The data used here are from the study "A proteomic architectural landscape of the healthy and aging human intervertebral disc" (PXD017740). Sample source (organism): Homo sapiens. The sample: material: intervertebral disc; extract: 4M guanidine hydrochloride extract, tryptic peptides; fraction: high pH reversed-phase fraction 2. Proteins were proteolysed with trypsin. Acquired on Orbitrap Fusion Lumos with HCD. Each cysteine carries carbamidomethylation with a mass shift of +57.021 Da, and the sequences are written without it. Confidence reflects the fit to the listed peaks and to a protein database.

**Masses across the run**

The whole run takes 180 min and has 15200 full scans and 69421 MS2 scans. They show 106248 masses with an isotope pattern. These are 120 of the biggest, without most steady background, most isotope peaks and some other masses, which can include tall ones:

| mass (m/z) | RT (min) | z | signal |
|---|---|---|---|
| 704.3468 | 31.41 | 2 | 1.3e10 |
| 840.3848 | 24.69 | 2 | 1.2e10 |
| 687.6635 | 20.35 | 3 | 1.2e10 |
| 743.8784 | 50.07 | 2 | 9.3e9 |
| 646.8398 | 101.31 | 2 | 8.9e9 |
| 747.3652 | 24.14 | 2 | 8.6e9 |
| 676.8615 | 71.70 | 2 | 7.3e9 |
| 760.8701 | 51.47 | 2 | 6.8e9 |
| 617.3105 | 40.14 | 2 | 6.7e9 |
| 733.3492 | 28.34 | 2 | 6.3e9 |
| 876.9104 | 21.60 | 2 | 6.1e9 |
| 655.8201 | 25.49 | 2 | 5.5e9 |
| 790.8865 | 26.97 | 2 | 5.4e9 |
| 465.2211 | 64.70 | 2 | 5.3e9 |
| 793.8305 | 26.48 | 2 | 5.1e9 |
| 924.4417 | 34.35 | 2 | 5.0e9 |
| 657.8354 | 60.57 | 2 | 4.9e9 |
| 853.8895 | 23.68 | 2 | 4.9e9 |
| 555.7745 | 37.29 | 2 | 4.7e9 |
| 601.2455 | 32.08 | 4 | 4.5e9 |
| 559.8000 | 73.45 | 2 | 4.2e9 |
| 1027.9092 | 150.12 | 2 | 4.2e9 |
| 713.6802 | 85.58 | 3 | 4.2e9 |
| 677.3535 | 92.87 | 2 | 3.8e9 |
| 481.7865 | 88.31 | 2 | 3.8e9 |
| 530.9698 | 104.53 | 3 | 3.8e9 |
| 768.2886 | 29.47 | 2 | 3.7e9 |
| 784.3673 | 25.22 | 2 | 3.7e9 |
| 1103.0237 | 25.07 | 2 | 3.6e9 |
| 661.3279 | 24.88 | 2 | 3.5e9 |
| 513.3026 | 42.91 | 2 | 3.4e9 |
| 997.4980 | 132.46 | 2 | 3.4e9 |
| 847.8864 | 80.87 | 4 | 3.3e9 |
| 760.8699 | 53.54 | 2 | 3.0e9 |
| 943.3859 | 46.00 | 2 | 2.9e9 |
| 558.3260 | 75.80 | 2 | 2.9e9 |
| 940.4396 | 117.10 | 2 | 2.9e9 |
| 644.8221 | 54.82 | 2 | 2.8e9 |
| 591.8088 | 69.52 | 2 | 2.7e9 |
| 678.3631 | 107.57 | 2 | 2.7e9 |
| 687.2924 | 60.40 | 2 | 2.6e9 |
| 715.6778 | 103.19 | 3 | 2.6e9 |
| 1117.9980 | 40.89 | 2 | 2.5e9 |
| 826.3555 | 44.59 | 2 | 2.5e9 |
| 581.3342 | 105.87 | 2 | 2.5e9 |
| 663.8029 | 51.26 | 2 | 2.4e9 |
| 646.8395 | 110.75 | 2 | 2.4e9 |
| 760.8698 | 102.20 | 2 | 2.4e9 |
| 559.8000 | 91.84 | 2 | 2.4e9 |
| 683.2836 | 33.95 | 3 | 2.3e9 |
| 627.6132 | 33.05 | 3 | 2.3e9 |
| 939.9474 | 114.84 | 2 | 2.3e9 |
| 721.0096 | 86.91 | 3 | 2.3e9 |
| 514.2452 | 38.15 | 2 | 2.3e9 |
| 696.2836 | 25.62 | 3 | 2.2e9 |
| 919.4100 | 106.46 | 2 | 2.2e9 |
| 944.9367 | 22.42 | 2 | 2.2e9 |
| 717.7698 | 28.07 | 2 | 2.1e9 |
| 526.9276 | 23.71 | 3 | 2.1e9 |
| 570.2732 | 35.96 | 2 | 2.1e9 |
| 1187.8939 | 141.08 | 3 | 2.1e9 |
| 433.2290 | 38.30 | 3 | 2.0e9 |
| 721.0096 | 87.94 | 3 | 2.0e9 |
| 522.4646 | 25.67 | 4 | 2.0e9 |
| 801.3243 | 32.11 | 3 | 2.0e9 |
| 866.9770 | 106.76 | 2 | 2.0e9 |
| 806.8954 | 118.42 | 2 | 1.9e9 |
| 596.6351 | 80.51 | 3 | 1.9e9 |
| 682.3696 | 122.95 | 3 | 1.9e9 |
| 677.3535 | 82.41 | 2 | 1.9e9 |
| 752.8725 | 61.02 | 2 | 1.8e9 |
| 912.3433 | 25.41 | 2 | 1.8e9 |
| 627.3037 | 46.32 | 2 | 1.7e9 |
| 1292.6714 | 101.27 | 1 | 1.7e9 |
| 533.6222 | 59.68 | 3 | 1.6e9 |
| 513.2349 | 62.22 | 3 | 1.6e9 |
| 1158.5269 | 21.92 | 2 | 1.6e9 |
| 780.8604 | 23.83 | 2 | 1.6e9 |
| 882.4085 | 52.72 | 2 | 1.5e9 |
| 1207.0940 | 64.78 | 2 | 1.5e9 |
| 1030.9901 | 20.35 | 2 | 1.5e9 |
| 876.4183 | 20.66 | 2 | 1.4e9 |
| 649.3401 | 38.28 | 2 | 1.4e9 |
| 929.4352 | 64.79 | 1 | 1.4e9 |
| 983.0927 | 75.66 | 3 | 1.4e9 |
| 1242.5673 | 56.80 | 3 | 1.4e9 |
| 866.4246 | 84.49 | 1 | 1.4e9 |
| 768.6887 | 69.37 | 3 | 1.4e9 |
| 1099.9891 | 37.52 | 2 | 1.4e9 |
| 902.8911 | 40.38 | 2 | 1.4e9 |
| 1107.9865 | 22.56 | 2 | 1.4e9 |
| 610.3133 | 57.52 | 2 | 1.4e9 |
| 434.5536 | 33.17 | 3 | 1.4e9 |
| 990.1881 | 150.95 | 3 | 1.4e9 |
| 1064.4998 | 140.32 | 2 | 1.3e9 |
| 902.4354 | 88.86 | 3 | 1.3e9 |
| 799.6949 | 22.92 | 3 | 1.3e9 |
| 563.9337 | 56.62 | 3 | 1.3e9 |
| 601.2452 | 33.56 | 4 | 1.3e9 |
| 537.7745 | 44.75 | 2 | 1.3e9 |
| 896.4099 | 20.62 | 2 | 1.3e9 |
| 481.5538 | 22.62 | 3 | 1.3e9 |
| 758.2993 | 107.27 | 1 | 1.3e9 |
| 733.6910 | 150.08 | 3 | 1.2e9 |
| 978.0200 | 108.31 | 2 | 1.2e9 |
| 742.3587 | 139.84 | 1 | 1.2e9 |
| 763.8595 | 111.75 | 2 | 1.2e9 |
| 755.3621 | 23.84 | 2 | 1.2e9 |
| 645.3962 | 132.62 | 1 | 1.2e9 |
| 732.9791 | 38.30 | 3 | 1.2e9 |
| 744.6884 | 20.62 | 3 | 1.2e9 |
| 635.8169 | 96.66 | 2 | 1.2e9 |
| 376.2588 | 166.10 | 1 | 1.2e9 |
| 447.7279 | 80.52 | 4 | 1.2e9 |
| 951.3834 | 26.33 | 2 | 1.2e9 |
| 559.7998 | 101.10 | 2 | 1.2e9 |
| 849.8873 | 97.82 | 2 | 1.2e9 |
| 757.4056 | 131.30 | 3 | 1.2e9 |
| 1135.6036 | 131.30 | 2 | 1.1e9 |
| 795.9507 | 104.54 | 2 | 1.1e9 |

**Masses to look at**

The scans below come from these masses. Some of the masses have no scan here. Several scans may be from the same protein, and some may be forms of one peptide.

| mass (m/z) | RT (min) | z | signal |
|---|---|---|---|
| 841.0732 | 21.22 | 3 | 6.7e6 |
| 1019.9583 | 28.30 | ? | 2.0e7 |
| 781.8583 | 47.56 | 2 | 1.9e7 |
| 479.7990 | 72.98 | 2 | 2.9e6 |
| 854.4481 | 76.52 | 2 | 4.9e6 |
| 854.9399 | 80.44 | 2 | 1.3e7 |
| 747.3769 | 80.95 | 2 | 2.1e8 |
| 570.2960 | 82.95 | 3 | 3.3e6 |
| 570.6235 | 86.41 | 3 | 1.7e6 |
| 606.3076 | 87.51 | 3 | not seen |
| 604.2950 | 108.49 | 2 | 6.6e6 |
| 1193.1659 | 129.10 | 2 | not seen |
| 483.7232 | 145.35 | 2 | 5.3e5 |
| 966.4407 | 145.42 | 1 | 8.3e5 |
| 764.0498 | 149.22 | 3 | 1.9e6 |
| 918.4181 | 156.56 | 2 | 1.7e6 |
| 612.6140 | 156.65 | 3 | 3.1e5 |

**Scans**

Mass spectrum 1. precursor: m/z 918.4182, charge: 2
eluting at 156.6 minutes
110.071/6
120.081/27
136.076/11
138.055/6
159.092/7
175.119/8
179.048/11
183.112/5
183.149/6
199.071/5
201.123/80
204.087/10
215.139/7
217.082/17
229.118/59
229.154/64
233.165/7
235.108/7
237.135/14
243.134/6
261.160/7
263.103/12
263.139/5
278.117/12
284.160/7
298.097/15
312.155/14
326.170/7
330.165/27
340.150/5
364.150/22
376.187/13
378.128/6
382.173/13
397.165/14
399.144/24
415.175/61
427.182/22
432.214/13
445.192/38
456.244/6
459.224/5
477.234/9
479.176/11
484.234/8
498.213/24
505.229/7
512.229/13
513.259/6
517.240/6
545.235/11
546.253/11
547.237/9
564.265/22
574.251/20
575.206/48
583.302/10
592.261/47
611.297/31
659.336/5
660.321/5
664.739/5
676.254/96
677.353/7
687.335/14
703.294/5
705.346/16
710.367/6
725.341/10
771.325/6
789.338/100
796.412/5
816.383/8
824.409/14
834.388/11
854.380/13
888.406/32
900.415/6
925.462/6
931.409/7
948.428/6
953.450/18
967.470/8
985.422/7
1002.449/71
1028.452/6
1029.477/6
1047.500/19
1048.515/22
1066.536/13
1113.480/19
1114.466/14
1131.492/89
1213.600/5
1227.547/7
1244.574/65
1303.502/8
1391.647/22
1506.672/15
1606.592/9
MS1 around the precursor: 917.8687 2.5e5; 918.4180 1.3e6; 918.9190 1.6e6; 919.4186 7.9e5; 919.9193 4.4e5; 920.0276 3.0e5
Ions assigned:
m/z 179.048: y1 +C
m/z 278.117: y2 +V
m/z 415.175: y3 +H
m/z 575.206: y4 +C
m/z 676.254: y5 +T
m/z 789.338: y6 +L
m/z 888.406: y7 +V
m/z 1002.449: y8 +N
m/z 1131.492: y9 +E
m/z 1244.574: y10 +L
m/z 1391.647: y11 +F
m/z 1506.672: y12 +D
m/z 229.118: b2 +DL
m/z 330.165: b3 +T
m/z 445.192: b4 +D
m/z 592.261: b5 +F
m/z 705.346: b6 +L
m/z 834.388: b7 +E
m/z 948.428: b8 +N
m/z 1047.500: b9 +V
m/z 397.165: y3-18
m/z 771.325: y6-18
m/z 985.422: y8-17
m/z 1113.480: y9-18
m/z 1114.466: y9-17
m/z 1227.547: y10-17
m/z 312.155: b3-18
m/z 427.182: b4-18
m/z 574.251: b5-18
m/z 687.335: b6-18
m/z 816.383: b7-18
m/z 931.409: b8-17
m/z 201.123: a2
m/z 564.265: a5
m/z 677.353: a6
m/z 199.071: internal-TD-18
m/z 215.139: internal-LT
m/z 217.082: internal-TD
m/z 233.165: internal-FL-28
m/z 235.108: internal-DF-28
m/z 237.135: internal-HV
m/z 243.134: internal-LE
m/z 261.160: internal-FL
m/z 263.103: internal-DF
m/z 298.097: internal-CH
m/z 364.150: internal-TDF
m/z 376.187: internal-DFL
m/z 399.144: internal-TCH
m/z 456.244: internal-LENV
m/z 477.234: internal-LTDF
m/z 498.213: internal-TCHV
m/z 505.229: internal-DFLE
m/z 512.229: internal-LTCH
m/z 110.071: imm(H)
m/z 120.081: imm(F)
What it could be:
* DLTDFLENVLTCHVC, 99%
From: Collagen alpha-3(VI) chain (COL6A3, P12111)

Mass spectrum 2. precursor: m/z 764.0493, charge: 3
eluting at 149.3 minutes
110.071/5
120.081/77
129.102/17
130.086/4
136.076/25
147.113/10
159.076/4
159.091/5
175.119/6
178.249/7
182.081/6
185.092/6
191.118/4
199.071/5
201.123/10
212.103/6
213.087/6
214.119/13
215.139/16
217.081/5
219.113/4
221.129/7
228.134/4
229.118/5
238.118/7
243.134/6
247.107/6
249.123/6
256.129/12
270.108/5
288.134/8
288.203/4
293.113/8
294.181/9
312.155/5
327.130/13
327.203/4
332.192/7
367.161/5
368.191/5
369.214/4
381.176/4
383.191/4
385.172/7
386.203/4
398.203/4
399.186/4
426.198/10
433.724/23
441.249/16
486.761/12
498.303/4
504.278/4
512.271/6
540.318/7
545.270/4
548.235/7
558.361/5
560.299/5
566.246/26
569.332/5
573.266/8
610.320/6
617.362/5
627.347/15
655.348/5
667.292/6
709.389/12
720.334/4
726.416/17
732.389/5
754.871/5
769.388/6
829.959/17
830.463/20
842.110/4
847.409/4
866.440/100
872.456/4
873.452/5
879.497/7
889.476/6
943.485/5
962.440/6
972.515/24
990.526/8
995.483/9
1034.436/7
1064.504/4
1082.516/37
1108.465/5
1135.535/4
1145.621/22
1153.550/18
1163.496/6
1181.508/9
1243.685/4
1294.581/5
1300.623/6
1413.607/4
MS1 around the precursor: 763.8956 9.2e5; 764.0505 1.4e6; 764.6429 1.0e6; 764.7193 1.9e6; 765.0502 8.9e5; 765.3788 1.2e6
Ions assigned:
m/z 147.113: y1 +K
m/z 294.181: y2 +F
m/z 441.249: y3 +F
m/z 221.129: y3^2
m/z 540.318: y4 +V
m/z 655.348: y5 +D
m/z 769.388: y6 +N
m/z 866.440: y7 +P
m/z 433.724: y7^2
m/z 995.483: y8 +E
m/z 1082.516: y9 +S
m/z 1153.550: y10 +A
m/z 1300.623: y11 +F
m/z 214.119: b2 +VN
m/z 327.203: b3 +I
m/z 498.303: b4 +K[Carbamyl]
m/z 627.347: b5 +E
m/z 726.416: b6 +V
m/z 889.476: b7 +Y
m/z 990.526: b8 +T
m/z 129.102: y1-18
m/z 130.086: y1-17
m/z 1064.504: y9-18
m/z 1135.535: y10-18
m/z 610.320: b5-17
m/z 709.389: b6-17
m/z 872.456: b7-17
m/z 972.515: b8-18
m/z 486.761: b8-18^2
m/z 560.299: b9-18^2
m/z 159.076: internal-AS
m/z 191.118: internal-FA-28
m/z 199.071: internal-SE-18
m/z 201.123: internal-EV-28
m/z 212.103: internal-PN
m/z 217.081: internal-SE
m/z 219.113: internal-FA
m/z 228.134: internal-NI
m/z 229.118: internal-EV
m/z 249.123: internal-TF
m/z 327.130: internal-PND
m/z 385.172: internal-ASEP
m/z 426.198: internal-PNDV
m/z 573.266: internal-PNDVF
m/z 720.334: internal-PNDVFF
m/z 120.081: imm(F)
m/z 136.076: imm(Y)
m/z 873.452: b7-17 iso1
What it could be:
* VNIK[Carbamyl]EVYTFASEPNDVFFK, 90%
From: Collagen alpha-3(VI) chain (COL6A3, P12111)

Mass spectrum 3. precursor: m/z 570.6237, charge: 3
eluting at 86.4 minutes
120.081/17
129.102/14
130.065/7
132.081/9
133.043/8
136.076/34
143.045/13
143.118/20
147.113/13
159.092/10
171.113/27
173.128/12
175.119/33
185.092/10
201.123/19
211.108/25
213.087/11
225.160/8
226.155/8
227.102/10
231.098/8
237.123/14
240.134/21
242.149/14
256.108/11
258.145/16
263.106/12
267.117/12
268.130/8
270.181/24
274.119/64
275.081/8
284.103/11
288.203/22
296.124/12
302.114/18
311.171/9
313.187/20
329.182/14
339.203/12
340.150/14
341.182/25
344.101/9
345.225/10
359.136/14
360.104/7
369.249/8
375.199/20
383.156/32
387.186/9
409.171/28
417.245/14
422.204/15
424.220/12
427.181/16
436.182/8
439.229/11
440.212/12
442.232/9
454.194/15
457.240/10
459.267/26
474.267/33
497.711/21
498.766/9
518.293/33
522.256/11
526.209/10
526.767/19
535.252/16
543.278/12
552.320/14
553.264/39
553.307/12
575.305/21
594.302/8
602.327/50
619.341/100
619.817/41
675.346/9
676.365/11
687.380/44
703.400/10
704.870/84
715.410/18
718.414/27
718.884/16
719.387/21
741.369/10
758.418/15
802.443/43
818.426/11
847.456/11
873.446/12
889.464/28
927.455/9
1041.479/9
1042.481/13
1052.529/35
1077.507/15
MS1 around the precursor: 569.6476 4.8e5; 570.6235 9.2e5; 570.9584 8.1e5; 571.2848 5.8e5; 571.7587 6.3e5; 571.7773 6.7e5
Ions assigned:
m/z 175.119: y1 +R
m/z 288.203: y2 +I
m/z 417.245: y3 +E
m/z 518.293: y4 +T
m/z 619.341: y5 +T
m/z 718.414: y6 +V
m/z 847.456: y7 +E
m/z 1077.507: y9 +N[Deamidated]N[Deamidated]
m/z 171.113: b2 +VA
m/z 270.181: b3 +V
m/z 369.249: b4 +V
m/z 143.118: a2
m/z 136.076: imm(Y)
What it could be:
* VAVVTYN[Deamidated]N[Deamidated]EVTTEIR, 98%
From: Collagen alpha-3(VI) chain (COL6A3, P12111)

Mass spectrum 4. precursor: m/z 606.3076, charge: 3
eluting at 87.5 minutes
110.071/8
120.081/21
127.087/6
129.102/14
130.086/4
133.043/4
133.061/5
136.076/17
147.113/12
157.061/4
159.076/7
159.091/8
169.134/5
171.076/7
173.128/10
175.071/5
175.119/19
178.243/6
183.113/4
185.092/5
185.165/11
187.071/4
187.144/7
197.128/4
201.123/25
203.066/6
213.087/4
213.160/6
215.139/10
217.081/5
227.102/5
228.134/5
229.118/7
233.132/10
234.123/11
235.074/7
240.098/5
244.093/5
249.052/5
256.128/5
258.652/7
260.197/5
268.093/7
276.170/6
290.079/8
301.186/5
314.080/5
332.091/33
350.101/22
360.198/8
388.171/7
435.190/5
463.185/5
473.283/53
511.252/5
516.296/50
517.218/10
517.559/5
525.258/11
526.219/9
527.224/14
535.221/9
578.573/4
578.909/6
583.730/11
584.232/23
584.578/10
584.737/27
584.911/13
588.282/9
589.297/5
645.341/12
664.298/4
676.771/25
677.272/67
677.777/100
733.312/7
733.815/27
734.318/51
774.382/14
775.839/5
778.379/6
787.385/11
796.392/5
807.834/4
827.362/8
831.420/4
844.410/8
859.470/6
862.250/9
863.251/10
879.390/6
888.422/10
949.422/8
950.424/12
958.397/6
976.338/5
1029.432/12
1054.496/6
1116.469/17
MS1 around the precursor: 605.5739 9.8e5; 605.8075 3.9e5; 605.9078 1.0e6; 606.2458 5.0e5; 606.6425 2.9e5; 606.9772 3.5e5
Ions assigned:
m/z 175.119: y1 +R
m/z 516.296: y4 +PLM
m/z 258.652: y4^2
m/z 645.341: y5 +E
m/z 774.382: y6 +E
m/z 888.422: y7 +N
m/z 213.160: b2 +LV
m/z 185.165: a2
What it could be:
* LVDK[Carbamyl]STELNEEPLMR, 40%
From: Collagen alpha-3(VI) chain (COL6A3, P12111), if the peptide is right

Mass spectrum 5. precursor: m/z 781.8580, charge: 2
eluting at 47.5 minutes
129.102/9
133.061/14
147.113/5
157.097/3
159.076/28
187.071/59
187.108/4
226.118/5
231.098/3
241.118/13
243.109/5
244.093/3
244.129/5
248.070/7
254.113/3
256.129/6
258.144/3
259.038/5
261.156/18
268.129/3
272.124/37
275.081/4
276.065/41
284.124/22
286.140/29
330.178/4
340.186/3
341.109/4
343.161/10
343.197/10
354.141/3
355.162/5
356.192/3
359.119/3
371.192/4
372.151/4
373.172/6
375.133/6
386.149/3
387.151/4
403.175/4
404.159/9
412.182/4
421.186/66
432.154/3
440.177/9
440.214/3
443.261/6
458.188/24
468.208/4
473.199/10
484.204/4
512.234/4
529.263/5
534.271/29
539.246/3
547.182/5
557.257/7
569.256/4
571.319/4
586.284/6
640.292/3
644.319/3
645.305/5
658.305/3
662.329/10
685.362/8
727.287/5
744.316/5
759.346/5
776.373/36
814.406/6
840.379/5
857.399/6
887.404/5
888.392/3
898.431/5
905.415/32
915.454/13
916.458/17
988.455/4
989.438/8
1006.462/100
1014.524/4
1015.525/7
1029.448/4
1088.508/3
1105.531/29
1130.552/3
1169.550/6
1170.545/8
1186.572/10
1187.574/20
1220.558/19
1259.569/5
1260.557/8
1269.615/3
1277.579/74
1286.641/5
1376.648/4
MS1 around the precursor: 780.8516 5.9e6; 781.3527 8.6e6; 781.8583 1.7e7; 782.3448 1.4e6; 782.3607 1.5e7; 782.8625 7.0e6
Ions assigned: -
What it could be: no confident match

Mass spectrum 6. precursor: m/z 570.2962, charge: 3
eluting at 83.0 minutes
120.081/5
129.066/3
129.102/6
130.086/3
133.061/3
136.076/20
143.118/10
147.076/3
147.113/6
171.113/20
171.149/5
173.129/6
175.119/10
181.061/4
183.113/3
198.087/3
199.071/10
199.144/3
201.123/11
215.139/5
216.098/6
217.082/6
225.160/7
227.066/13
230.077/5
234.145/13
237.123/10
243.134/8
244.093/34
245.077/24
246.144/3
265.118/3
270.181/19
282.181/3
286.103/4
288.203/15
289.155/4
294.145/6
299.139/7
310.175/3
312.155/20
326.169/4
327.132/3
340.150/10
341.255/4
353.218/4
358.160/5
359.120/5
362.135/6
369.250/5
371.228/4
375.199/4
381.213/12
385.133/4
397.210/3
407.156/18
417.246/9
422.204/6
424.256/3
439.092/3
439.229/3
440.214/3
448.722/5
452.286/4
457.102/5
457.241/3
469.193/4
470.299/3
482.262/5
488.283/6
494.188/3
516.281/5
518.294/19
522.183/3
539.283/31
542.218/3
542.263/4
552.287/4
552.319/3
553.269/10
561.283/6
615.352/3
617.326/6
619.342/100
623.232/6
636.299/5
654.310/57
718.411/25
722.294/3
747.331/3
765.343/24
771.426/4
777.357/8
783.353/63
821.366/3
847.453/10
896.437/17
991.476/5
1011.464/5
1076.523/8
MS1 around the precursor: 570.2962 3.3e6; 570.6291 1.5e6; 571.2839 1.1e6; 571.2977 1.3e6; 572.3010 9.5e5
Relative to scan 3, this peptide measures about 0.98 Da lighter. Shared peaks include scan 3's b4, y1, y2, y3, y4, y5, y6 and y7. Moved by the same mass: scan 3's y9 to 1076.523.
Ions assigned:
m/z 175.119: y1 +R
m/z 288.203: y2 +I
m/z 417.246: y3 +E
m/z 518.294: y4 +T
m/z 619.342: y5 +T
m/z 310.175: y5^2
m/z 718.411: y6 +V
m/z 847.453: y7 +E
m/z 1076.523: y9 +N[Deamidated]N
m/z 171.113: b2 +VA
m/z 270.181: b3 +V
m/z 369.250: b4 +V
m/z 470.299: b5 +T
m/z 991.476: b9
m/z 452.286: b5-18
m/z 615.352: b6-18
m/z 143.118: a2
m/z 341.255: a4
m/z 359.120: internal-N[Deamidated]NE
m/z 371.228: internal-AVVT
m/z 494.188: internal-TYN[Deamidated]N
m/z 522.183: internal-YN[Deamidated]NE
m/z 136.076: imm(Y)
What it could be:
* VAVVTYN[Deamidated]NEVTTEIR, 60%
* VAVVTYNN[Deamidated]EVTTEIR, 40%
The peaks do not settle the modification site.
From: Collagen alpha-3(VI) chain (COL6A3, P12111)

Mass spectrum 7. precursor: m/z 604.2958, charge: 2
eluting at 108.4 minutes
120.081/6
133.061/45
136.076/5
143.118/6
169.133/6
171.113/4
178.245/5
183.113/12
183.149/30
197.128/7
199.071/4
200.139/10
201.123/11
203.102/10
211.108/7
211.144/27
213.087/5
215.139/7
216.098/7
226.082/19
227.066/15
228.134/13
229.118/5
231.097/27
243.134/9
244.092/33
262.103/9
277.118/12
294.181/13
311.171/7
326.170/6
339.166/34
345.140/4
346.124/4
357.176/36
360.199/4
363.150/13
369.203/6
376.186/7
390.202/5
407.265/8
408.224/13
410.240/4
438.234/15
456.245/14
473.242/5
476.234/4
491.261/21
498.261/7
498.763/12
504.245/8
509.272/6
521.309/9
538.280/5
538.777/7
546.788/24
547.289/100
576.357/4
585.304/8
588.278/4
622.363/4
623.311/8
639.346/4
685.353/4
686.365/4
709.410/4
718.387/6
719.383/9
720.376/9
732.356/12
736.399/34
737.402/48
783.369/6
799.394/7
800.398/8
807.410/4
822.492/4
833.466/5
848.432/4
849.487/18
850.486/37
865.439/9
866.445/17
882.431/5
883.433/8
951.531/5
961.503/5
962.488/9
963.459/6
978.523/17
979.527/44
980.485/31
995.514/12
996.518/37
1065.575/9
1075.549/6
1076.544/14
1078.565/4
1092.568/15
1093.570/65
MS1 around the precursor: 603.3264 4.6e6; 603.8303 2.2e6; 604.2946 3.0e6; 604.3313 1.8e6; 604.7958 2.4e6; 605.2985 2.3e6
Ions assigned:
m/z 133.061: y1 +N
m/z 262.103: y2 +E
m/z 363.150: y3 +T
m/z 476.234: y4 +I
m/z 229.118: b2 +EV
m/z 357.176: b3 +Q
m/z 456.245: b4 +V
m/z 732.356: b6 +FE
m/z 244.092: y2-18
m/z 345.140: y3-18
m/z 346.124: y3-17
m/z 211.108: b2-18
m/z 339.166: b3-18
m/z 438.234: b4-18
m/z 585.304: b5-18
m/z 201.123: a2
m/z 120.081: imm(F)
What it could be:
* EVQVFEITEN, 99%
From: Collagen alpha-3(VI) chain (COL6A3, P12111)

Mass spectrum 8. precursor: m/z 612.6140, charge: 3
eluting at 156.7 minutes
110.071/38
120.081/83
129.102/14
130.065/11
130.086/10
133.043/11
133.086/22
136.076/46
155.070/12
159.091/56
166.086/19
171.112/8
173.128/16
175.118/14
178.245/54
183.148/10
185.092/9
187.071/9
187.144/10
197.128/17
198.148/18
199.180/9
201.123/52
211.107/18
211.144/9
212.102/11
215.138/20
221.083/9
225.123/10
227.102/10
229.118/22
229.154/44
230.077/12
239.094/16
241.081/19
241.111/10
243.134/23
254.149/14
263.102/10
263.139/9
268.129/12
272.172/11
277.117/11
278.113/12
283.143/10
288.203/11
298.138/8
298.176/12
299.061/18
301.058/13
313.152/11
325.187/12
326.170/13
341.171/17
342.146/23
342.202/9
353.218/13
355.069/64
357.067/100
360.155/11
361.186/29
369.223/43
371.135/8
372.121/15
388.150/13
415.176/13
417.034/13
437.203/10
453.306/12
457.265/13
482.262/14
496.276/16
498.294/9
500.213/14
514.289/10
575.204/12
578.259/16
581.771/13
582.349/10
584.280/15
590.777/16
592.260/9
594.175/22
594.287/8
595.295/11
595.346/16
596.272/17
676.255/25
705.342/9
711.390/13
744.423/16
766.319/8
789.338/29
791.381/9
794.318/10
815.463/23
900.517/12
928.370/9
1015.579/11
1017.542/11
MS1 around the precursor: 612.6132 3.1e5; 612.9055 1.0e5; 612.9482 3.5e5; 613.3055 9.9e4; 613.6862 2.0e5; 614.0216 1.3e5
The same neutral mass as scan 1, at another charge and at about the same time. The peaks in common include that scan's b2, b5, b6, y2, y3, y4, y5 and y6.
Ions assigned:
m/z 278.113: y2 +VC
m/z 415.176: y3 +H
m/z 575.204: y4 +C
m/z 676.255: y5 +T
m/z 789.338: y6 +L
m/z 229.118: b2 +DL
m/z 592.260: b5 +TDF
m/z 705.342: b6 +L
m/z 211.107: b2-18
m/z 201.123: a2
m/z 110.071: imm(H)
m/z 120.081: imm(F)
m/z 133.043: imm(C(cam))
What it could be:
* DLTDFLENVLTCHVC, 95%
From: Collagen alpha-3(VI) chain (COL6A3, P12111)

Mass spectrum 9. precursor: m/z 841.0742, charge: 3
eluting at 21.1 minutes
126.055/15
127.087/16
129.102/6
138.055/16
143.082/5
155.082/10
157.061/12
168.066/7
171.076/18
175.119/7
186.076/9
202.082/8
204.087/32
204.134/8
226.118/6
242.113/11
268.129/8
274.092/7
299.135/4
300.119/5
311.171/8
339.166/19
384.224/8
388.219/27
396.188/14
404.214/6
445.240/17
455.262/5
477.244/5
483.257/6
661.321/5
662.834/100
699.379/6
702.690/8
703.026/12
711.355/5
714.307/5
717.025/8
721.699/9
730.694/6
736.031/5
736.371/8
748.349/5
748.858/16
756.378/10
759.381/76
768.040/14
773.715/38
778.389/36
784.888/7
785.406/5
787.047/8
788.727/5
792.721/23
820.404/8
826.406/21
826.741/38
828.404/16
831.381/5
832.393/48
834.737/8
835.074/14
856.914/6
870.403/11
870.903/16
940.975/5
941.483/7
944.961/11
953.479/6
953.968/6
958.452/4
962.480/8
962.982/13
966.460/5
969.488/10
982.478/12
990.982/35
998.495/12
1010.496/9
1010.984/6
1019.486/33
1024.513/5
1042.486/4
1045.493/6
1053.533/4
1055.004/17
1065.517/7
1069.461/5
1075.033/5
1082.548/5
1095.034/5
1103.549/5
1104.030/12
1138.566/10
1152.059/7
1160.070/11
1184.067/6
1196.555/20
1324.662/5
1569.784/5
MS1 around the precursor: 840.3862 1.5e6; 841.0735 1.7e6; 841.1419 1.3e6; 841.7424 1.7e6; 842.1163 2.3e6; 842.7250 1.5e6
Ions assigned: -
What it could be: no confident match

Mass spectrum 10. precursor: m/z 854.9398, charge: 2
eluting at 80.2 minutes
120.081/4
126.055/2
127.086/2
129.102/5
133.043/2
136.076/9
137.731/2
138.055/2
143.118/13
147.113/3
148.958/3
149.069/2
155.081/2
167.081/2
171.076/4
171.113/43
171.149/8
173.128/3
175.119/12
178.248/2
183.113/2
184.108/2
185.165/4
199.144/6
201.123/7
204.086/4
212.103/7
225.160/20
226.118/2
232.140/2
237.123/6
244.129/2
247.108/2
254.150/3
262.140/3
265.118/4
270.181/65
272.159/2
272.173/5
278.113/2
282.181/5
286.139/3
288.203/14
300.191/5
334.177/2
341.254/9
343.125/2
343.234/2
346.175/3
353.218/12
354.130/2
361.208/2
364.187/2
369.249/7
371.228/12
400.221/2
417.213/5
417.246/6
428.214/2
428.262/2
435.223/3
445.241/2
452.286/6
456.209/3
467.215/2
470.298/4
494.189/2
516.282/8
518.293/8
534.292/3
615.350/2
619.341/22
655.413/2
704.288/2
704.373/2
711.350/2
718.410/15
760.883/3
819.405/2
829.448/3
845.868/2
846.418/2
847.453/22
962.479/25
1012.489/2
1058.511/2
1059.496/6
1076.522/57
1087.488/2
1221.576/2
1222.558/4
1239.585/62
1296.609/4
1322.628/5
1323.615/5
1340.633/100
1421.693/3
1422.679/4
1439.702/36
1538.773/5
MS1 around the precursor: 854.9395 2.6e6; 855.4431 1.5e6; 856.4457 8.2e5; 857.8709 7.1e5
Compared with scan 3, this peptide measures about 0.98 Da lighter. The peaks in common include scan 3's b4, y1, y2, y3, y4, y5, y6 and y7. Shifted by that mass: scan 3's y9 to 1076.522.
Ions assigned:
m/z 175.119: y1 +R
m/z 288.203: y2 +I
m/z 417.246: y3 +E
m/z 518.293: y4 +T
m/z 619.341: y5 +T
m/z 718.410: y6 +V
m/z 847.453: y7 +E
m/z 962.479: y8 +N[Deamidated]
m/z 1076.522: y9 +N
m/z 1239.585: y10 +Y
m/z 1340.633: y11 +T
m/z 1439.702: y12 +V
m/z 1538.773: y13 +V
m/z 171.113: b2 +VA
m/z 270.181: b3 +V
m/z 369.249: b4 +V
m/z 470.298: b5 +T
m/z 400.221: y3-17
m/z 829.448: y7-18
m/z 1058.511: y9-18
m/z 1059.496: y9-17
m/z 1221.576: y10-18
m/z 1222.558: y10-17
m/z 1322.628: y11-18
m/z 1323.615: y11-17
m/z 1422.679: y12-17
m/z 711.350: y12-18^2
m/z 760.883: y13-18^2
m/z 452.286: b5-18
m/z 615.350: b6-18
m/z 143.118: a2
m/z 341.254: a4
m/z 171.149: internal-VV-28
m/z 173.128: internal-VT-28
m/z 183.113: internal-VT-18
m/z 199.144: internal-VV
m/z 201.123: internal-VT
m/z 237.123: internal-TY-28
m/z 247.108: internal-TY-18
m/z 265.118: internal-TY
m/z 278.113: internal-YN
m/z 282.181: internal-VVT-18
m/z 300.191: internal-VVT
m/z 346.175: internal-VTY-18
m/z 364.187: internal-VTY
m/z 371.228: internal-AVVT
m/z 494.189: internal-TYNN[Deamidated]
m/z 136.076: imm(Y)
What it could be:
* VAVVTYNN[Deamidated]EVTTEIR, 99%
From: Collagen alpha-3(VI) chain (COL6A3, P12111)

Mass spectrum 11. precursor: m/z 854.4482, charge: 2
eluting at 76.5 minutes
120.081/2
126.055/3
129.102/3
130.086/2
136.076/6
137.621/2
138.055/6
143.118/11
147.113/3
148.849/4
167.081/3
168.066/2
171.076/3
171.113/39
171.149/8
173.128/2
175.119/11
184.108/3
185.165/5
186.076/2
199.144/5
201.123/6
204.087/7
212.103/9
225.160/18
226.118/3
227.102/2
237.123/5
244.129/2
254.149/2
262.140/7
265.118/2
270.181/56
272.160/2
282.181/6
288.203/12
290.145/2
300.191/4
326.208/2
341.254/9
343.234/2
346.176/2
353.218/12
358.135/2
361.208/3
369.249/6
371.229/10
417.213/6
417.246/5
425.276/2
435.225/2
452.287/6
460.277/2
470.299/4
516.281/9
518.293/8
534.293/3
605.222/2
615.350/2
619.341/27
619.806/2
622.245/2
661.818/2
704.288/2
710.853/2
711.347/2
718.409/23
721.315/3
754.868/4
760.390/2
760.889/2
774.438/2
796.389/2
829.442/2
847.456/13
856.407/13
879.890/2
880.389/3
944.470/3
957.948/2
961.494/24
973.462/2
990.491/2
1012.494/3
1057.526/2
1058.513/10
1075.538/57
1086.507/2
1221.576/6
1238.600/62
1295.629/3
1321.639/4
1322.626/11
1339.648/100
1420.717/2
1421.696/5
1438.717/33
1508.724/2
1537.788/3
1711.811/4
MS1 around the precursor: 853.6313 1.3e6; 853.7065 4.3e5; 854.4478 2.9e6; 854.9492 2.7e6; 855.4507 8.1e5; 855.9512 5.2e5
Against scan 10, the neutral mass is about 0.98 Da lighter. Shared peaks include scan 10's b5, y1, y2, y3, y4, y5, y6 and y7. Shifted by that mass: that scan's y8 to 961.494, y9 to 1075.538, y10 to 1238.600, y11 to 1339.648, y12 to 1438.717.
Ions assigned:
m/z 175.119: y1 +R
m/z 288.203: y2 +I
m/z 417.246: y3 +E
m/z 518.293: y4 +T
m/z 619.341: y5 +T
m/z 718.409: y6 +V
m/z 847.456: y7 +E
m/z 961.494: y8 +N
m/z 1075.538: y9 +N
m/z 1238.600: y10 +Y
m/z 619.806: y10^2
m/z 1339.648: y11 +T
m/z 1438.717: y12 +V
m/z 1537.788: y13 +V
m/z 171.113: b2 +VA
m/z 270.181: b3 +V
m/z 369.249: b4 +V
m/z 470.299: b5 +T
m/z 990.491: b9
m/z 829.442: y7-18
m/z 944.470: y8-17
m/z 1057.526: y9-18
m/z 1058.513: y9-17
m/z 1221.576: y10-17
m/z 1321.639: y11-18
m/z 1322.626: y11-17
m/z 661.818: y11-17^2
m/z 1421.696: y12-17
m/z 710.853: y12-18^2
m/z 711.347: y12-17^2
m/z 760.390: y13-18^2
m/z 760.889: y13-17^2
m/z 452.287: b5-18
m/z 615.350: b6-18
m/z 973.462: b9-17
m/z 143.118: a2
m/z 341.254: a4
m/z 171.149: internal-VV-28
m/z 173.128: internal-VT-28
m/z 199.144: internal-VV
m/z 201.123: internal-VT
m/z 237.123: internal-TY-28
m/z 265.118: internal-TY
m/z 282.181: internal-VVT-18
m/z 300.191: internal-VVT
m/z 358.135: internal-NNE
m/z 371.229: internal-AVVT
m/z 136.076: imm(Y)
What it could be:
* VAVVTYNNEVTTEIR, 99%
From: Collagen alpha-3(VI) chain (COL6A3, P12111)

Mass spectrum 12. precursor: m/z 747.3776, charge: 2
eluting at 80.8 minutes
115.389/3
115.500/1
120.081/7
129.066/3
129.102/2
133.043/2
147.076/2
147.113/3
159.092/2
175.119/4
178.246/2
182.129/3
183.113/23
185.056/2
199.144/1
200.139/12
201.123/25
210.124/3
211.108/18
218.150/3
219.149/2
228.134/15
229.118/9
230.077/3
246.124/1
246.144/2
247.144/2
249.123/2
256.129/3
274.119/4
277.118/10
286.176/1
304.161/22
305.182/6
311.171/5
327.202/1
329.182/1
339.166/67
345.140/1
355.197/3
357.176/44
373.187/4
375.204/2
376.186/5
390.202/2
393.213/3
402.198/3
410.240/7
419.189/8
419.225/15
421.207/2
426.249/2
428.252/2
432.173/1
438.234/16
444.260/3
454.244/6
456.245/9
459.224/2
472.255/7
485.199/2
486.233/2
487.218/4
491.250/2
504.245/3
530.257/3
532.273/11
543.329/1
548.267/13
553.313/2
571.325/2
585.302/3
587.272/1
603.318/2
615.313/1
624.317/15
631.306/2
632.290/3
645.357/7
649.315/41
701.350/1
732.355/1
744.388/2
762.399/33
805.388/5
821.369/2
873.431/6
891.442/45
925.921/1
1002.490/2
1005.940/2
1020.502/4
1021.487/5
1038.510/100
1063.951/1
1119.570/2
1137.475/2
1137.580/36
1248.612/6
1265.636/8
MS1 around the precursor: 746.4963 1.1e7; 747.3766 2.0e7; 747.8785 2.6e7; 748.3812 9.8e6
Compared with scan 7, this peptide measures about 286.16 Da heavier. Shared peaks include scan 7's b2, b3, b4 and b6. Shifted by that mass: scan 7's y1 to 419.225 (y4 here), y2 to 548.267 (y5 here), y3 to 649.315 (y6 here), y4 to 762.399 (y7 here).
Ions assigned:
m/z 147.113: y1 +K
m/z 218.150: y2 +A
m/z 305.182: y3 +S
m/z 419.225: y4 +N
m/z 548.267: y5 +E
m/z 649.315: y6 +T
m/z 762.399: y7 +I
m/z 891.442: y8 +E
m/z 1038.510: y9 +F
m/z 1137.580: y10 +V
m/z 1265.636: y11 +Q
m/z 229.118: b2 +EV
m/z 357.176: b3 +Q
m/z 456.245: b4 +V
m/z 603.318: b5 +F
m/z 732.355: b6 +E
m/z 129.102: y1-18
m/z 200.139: y2-18
m/z 402.198: y4-17
m/z 530.257: y5-18
m/z 631.306: y6-18
m/z 632.290: y6-17
m/z 744.388: y7-18
m/z 373.187: y7-17^2
m/z 873.431: y8-18
m/z 1020.502: y9-18
m/z 1021.487: y9-17
m/z 1119.570: y10-18
m/z 1248.612: y11-17
m/z 624.317: y11-18^2
m/z 211.108: b2-18
m/z 339.166: b3-18
m/z 438.234: b4-18
m/z 585.302: b5-18
m/z 201.123: a2
m/z 329.182: a3
m/z 428.252: a4
m/z 219.149: internal-VF-28
m/z 228.134: internal-VQ
m/z 247.144: internal-VF
m/z 249.123: internal-FE-28
m/z 277.118: internal-FE
m/z 327.202: internal-VQV
m/z 345.140: internal-TEN
m/z 375.204: internal-QVF
m/z 376.186: internal-VFE
m/z 390.202: internal-FEI
m/z 432.173: internal-TENS
m/z 491.250: internal-FEIT
m/z 504.245: internal-QVFE
m/z 120.081: imm(F)
What it could be:
* EVQVFEITENSAK, 99%
From: Collagen alpha-3(VI) chain (COL6A3, P12111)

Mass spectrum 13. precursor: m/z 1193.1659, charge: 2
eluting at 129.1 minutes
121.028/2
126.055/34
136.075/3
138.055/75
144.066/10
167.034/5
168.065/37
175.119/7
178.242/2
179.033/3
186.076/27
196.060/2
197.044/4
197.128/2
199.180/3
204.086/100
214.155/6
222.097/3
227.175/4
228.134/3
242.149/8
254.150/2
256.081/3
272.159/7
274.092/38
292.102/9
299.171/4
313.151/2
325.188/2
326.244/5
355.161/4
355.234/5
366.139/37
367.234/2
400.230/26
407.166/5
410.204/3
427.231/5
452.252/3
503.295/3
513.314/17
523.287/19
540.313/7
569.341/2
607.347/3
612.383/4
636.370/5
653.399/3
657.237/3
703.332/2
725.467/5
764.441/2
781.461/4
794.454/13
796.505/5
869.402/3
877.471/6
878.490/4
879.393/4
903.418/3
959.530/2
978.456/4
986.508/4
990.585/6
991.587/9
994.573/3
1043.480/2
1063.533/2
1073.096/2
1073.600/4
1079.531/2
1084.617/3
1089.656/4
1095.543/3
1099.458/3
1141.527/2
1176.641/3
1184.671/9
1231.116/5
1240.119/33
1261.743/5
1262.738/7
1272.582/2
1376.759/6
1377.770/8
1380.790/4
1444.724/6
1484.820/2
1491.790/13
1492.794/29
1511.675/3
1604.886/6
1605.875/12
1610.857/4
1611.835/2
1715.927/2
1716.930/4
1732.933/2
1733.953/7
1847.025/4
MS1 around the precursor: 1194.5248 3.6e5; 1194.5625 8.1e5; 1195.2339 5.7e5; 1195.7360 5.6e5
Ions assigned:
m/z 175.119: y1 +R
m/z 400.230: y4 +PAG
m/z 513.314: y5 +L
m/z 612.383: y6 +V
m/z 725.467: y7 +L
m/z 796.505: y8 +A
m/z 990.585: y10 +GH
m/z 1089.656: y11 +V
m/z 1261.743: y13 +TA
m/z 1376.759: y14 +N[Deamidated]
m/z 1491.790: y15 +N[Deamidated]
m/z 1604.886: y16 +I
m/z 1732.933: y17 +Q
m/z 242.149: b2 +QL
m/z 355.234: b3 +I
m/z 540.313: b5 +NA
m/z 653.399: b6 +L
m/z 781.461: b7 +Q
m/z 452.252: b4-17
m/z 523.287: b5-17
m/z 636.370: b6-17
m/z 214.155: a2
m/z 228.134: internal-AVG
m/z 254.150: internal-TAV-18
m/z 272.159: internal-TAV
m/z 299.171: internal-INA
m/z 326.244: internal-LVL
m/z 427.231: internal-NALQ
m/z 1262.738: y13 iso1
m/z 1377.770: y14 iso1
What it could be:
* QLINALQIN[Deamidated]N[Deamidated]TAVGHALVLPAGR, 98%
From: Collagen alpha-3(VI) chain (COL6A3, P12111)

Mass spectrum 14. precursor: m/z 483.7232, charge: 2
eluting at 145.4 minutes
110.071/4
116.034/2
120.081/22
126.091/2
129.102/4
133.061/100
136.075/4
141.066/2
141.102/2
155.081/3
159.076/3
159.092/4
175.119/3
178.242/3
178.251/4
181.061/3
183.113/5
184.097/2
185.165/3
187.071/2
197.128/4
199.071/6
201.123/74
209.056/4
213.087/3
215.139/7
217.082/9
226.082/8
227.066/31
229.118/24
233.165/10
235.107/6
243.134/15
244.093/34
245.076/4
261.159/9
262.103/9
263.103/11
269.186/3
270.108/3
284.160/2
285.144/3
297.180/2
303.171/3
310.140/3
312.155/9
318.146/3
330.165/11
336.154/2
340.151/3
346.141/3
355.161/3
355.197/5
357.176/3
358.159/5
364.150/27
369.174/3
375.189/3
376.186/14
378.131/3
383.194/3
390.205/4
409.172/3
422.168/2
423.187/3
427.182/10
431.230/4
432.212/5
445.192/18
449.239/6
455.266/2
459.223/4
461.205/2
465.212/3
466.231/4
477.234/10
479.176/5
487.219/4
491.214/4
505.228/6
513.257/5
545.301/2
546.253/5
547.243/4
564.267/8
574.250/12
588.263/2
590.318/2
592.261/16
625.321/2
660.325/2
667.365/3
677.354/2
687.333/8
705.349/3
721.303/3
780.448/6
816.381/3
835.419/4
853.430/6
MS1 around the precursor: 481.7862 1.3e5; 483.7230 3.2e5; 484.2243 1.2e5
Relative to scan 8, the neutral mass is about 869.39 Da lighter. The peaks in common include that scan's b2, b5 and b6.
Ions assigned:
m/z 133.061: y1 +N
m/z 262.103: y2 +E
m/z 375.189: y3 +L
m/z 229.118: b2 +DL
m/z 330.165: b3 +T
m/z 445.192: b4 +D
m/z 592.261: b5 +F
m/z 705.349: b6 +L
m/z 116.034: y1-17
m/z 244.093: y2-18
m/z 245.076: y2-17
m/z 357.176: y3-18
m/z 358.159: y3-17
m/z 505.228: y4-17
m/z 721.303: y6-17
m/z 312.155: b3-18
m/z 427.182: b4-18
m/z 574.250: b5-18
m/z 687.333: b6-18
m/z 816.381: b7-18
m/z 201.123: a2
m/z 564.267: a5
m/z 677.354: a6
m/z 197.128: internal-LT-18
m/z 199.071: internal-TD-18
m/z 215.139: internal-LT
m/z 217.082: internal-TD
m/z 233.165: internal-FL-28
m/z 235.107: internal-DF-28
m/z 243.134: internal-LE
m/z 261.159: internal-FL
m/z 263.103: internal-DF
m/z 346.141: internal-TDF-18
m/z 364.150: internal-TDF
m/z 376.186: internal-DFL
m/z 390.205: internal-FLE
m/z 477.234: internal-LTDF
m/z 120.081: imm(F)
What it could be:
* DLTDFLEN, 99%
From: Collagen alpha-3(VI) chain (COL6A3, P12111)

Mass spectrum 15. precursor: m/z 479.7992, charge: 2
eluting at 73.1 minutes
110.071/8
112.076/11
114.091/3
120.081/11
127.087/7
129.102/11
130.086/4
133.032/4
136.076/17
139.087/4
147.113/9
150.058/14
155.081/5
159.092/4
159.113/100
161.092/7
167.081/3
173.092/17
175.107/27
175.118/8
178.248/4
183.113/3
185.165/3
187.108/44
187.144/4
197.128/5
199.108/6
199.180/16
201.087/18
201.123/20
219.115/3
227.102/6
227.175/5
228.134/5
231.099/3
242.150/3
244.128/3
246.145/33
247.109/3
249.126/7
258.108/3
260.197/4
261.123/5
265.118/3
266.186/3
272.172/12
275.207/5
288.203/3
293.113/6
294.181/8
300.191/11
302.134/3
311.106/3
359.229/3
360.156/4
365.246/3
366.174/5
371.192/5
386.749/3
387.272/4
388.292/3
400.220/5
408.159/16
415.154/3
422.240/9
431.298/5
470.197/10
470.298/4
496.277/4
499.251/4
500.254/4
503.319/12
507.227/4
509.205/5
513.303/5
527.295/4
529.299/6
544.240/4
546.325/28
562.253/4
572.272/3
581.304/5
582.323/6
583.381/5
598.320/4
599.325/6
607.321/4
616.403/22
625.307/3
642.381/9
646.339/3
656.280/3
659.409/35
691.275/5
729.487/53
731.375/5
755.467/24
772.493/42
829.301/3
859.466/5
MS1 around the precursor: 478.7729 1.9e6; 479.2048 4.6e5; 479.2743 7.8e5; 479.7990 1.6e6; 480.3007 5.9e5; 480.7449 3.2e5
Ions assigned:
m/z 147.113: y1 +K
m/z 260.197: y2 +I
m/z 431.298: y3 +K[Carbamyl]
m/z 546.325: y4 +D
m/z 659.409: y5 +L
m/z 772.493: y6 +L
m/z 386.749: y6^2
m/z 187.108: b2 +SV
m/z 300.191: b3 +L
m/z 129.102: y1-18
m/z 130.086: y1-17
m/z 529.299: y4-17
m/z 642.381: y5-17
m/z 755.467: y6-17
m/z 159.113: a2
m/z 400.220: internal-LDK[Carbamyl]
m/z 513.303: internal-LLDK[Carbamyl]
What it could be:
* SVLLDK[Carbamyl]IK, 90%
From: Collagen alpha-3(VI) chain (COL6A3, P12111)

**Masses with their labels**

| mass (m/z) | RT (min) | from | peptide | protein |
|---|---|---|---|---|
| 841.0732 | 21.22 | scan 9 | unlabelled | - |
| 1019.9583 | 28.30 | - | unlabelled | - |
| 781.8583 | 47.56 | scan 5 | unlabelled | - |
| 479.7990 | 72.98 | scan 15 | SVLLDK[Carbamyl]IK | COL6A3 |
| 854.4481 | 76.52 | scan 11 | VAVVTYNNEVTTEIR | COL6A3 |
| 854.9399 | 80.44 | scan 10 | VAVVTYNN[Deamidated]EVTTEIR | COL6A3 |
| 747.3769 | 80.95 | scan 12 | EVQVFEITENSAK | COL6A3 |
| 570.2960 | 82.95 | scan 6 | VAVVTYN[Deamidated]NEVTTEIR (site uncertain) | COL6A3 |
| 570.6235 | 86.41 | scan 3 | VAVVTYN[Deamidated]N[Deamidated]EVTTEIR | COL6A3 |
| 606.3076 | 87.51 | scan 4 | LVDK[Carbamyl]STELNEEPLMR (only a guess) | COL6A3, if the peptide is right |
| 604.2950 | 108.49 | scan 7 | EVQVFEITEN | COL6A3 |
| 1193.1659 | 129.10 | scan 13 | QLINALQIN[Deamidated]N[Deamidated]TAVGHALVLPAGR | COL6A3 |
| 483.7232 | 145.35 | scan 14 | DLTDFLEN | COL6A3 |
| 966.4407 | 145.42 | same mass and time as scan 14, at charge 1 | DLTDFLEN | COL6A3 |
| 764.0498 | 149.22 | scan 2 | VNIK[Carbamyl]EVYTFASEPNDVFFK | COL6A3 |
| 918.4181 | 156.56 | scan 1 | DLTDFLENVLTCHVC | COL6A3 |
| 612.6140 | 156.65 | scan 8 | DLTDFLENVLTCHVC | COL6A3 |

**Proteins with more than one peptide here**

- Scans 1, 2, 3, 6, 7, 8, 10, 11, 12, 13, 14 and 15: 8 peptides of Collagen alpha-3(VI) chain (COL6A3, P12111). These scans cover residues 2445-2459, 2467-2474, 2550-2587, 2778-2796 and 2994-3006 of its 3177 residues. Scan 4 may belong here too.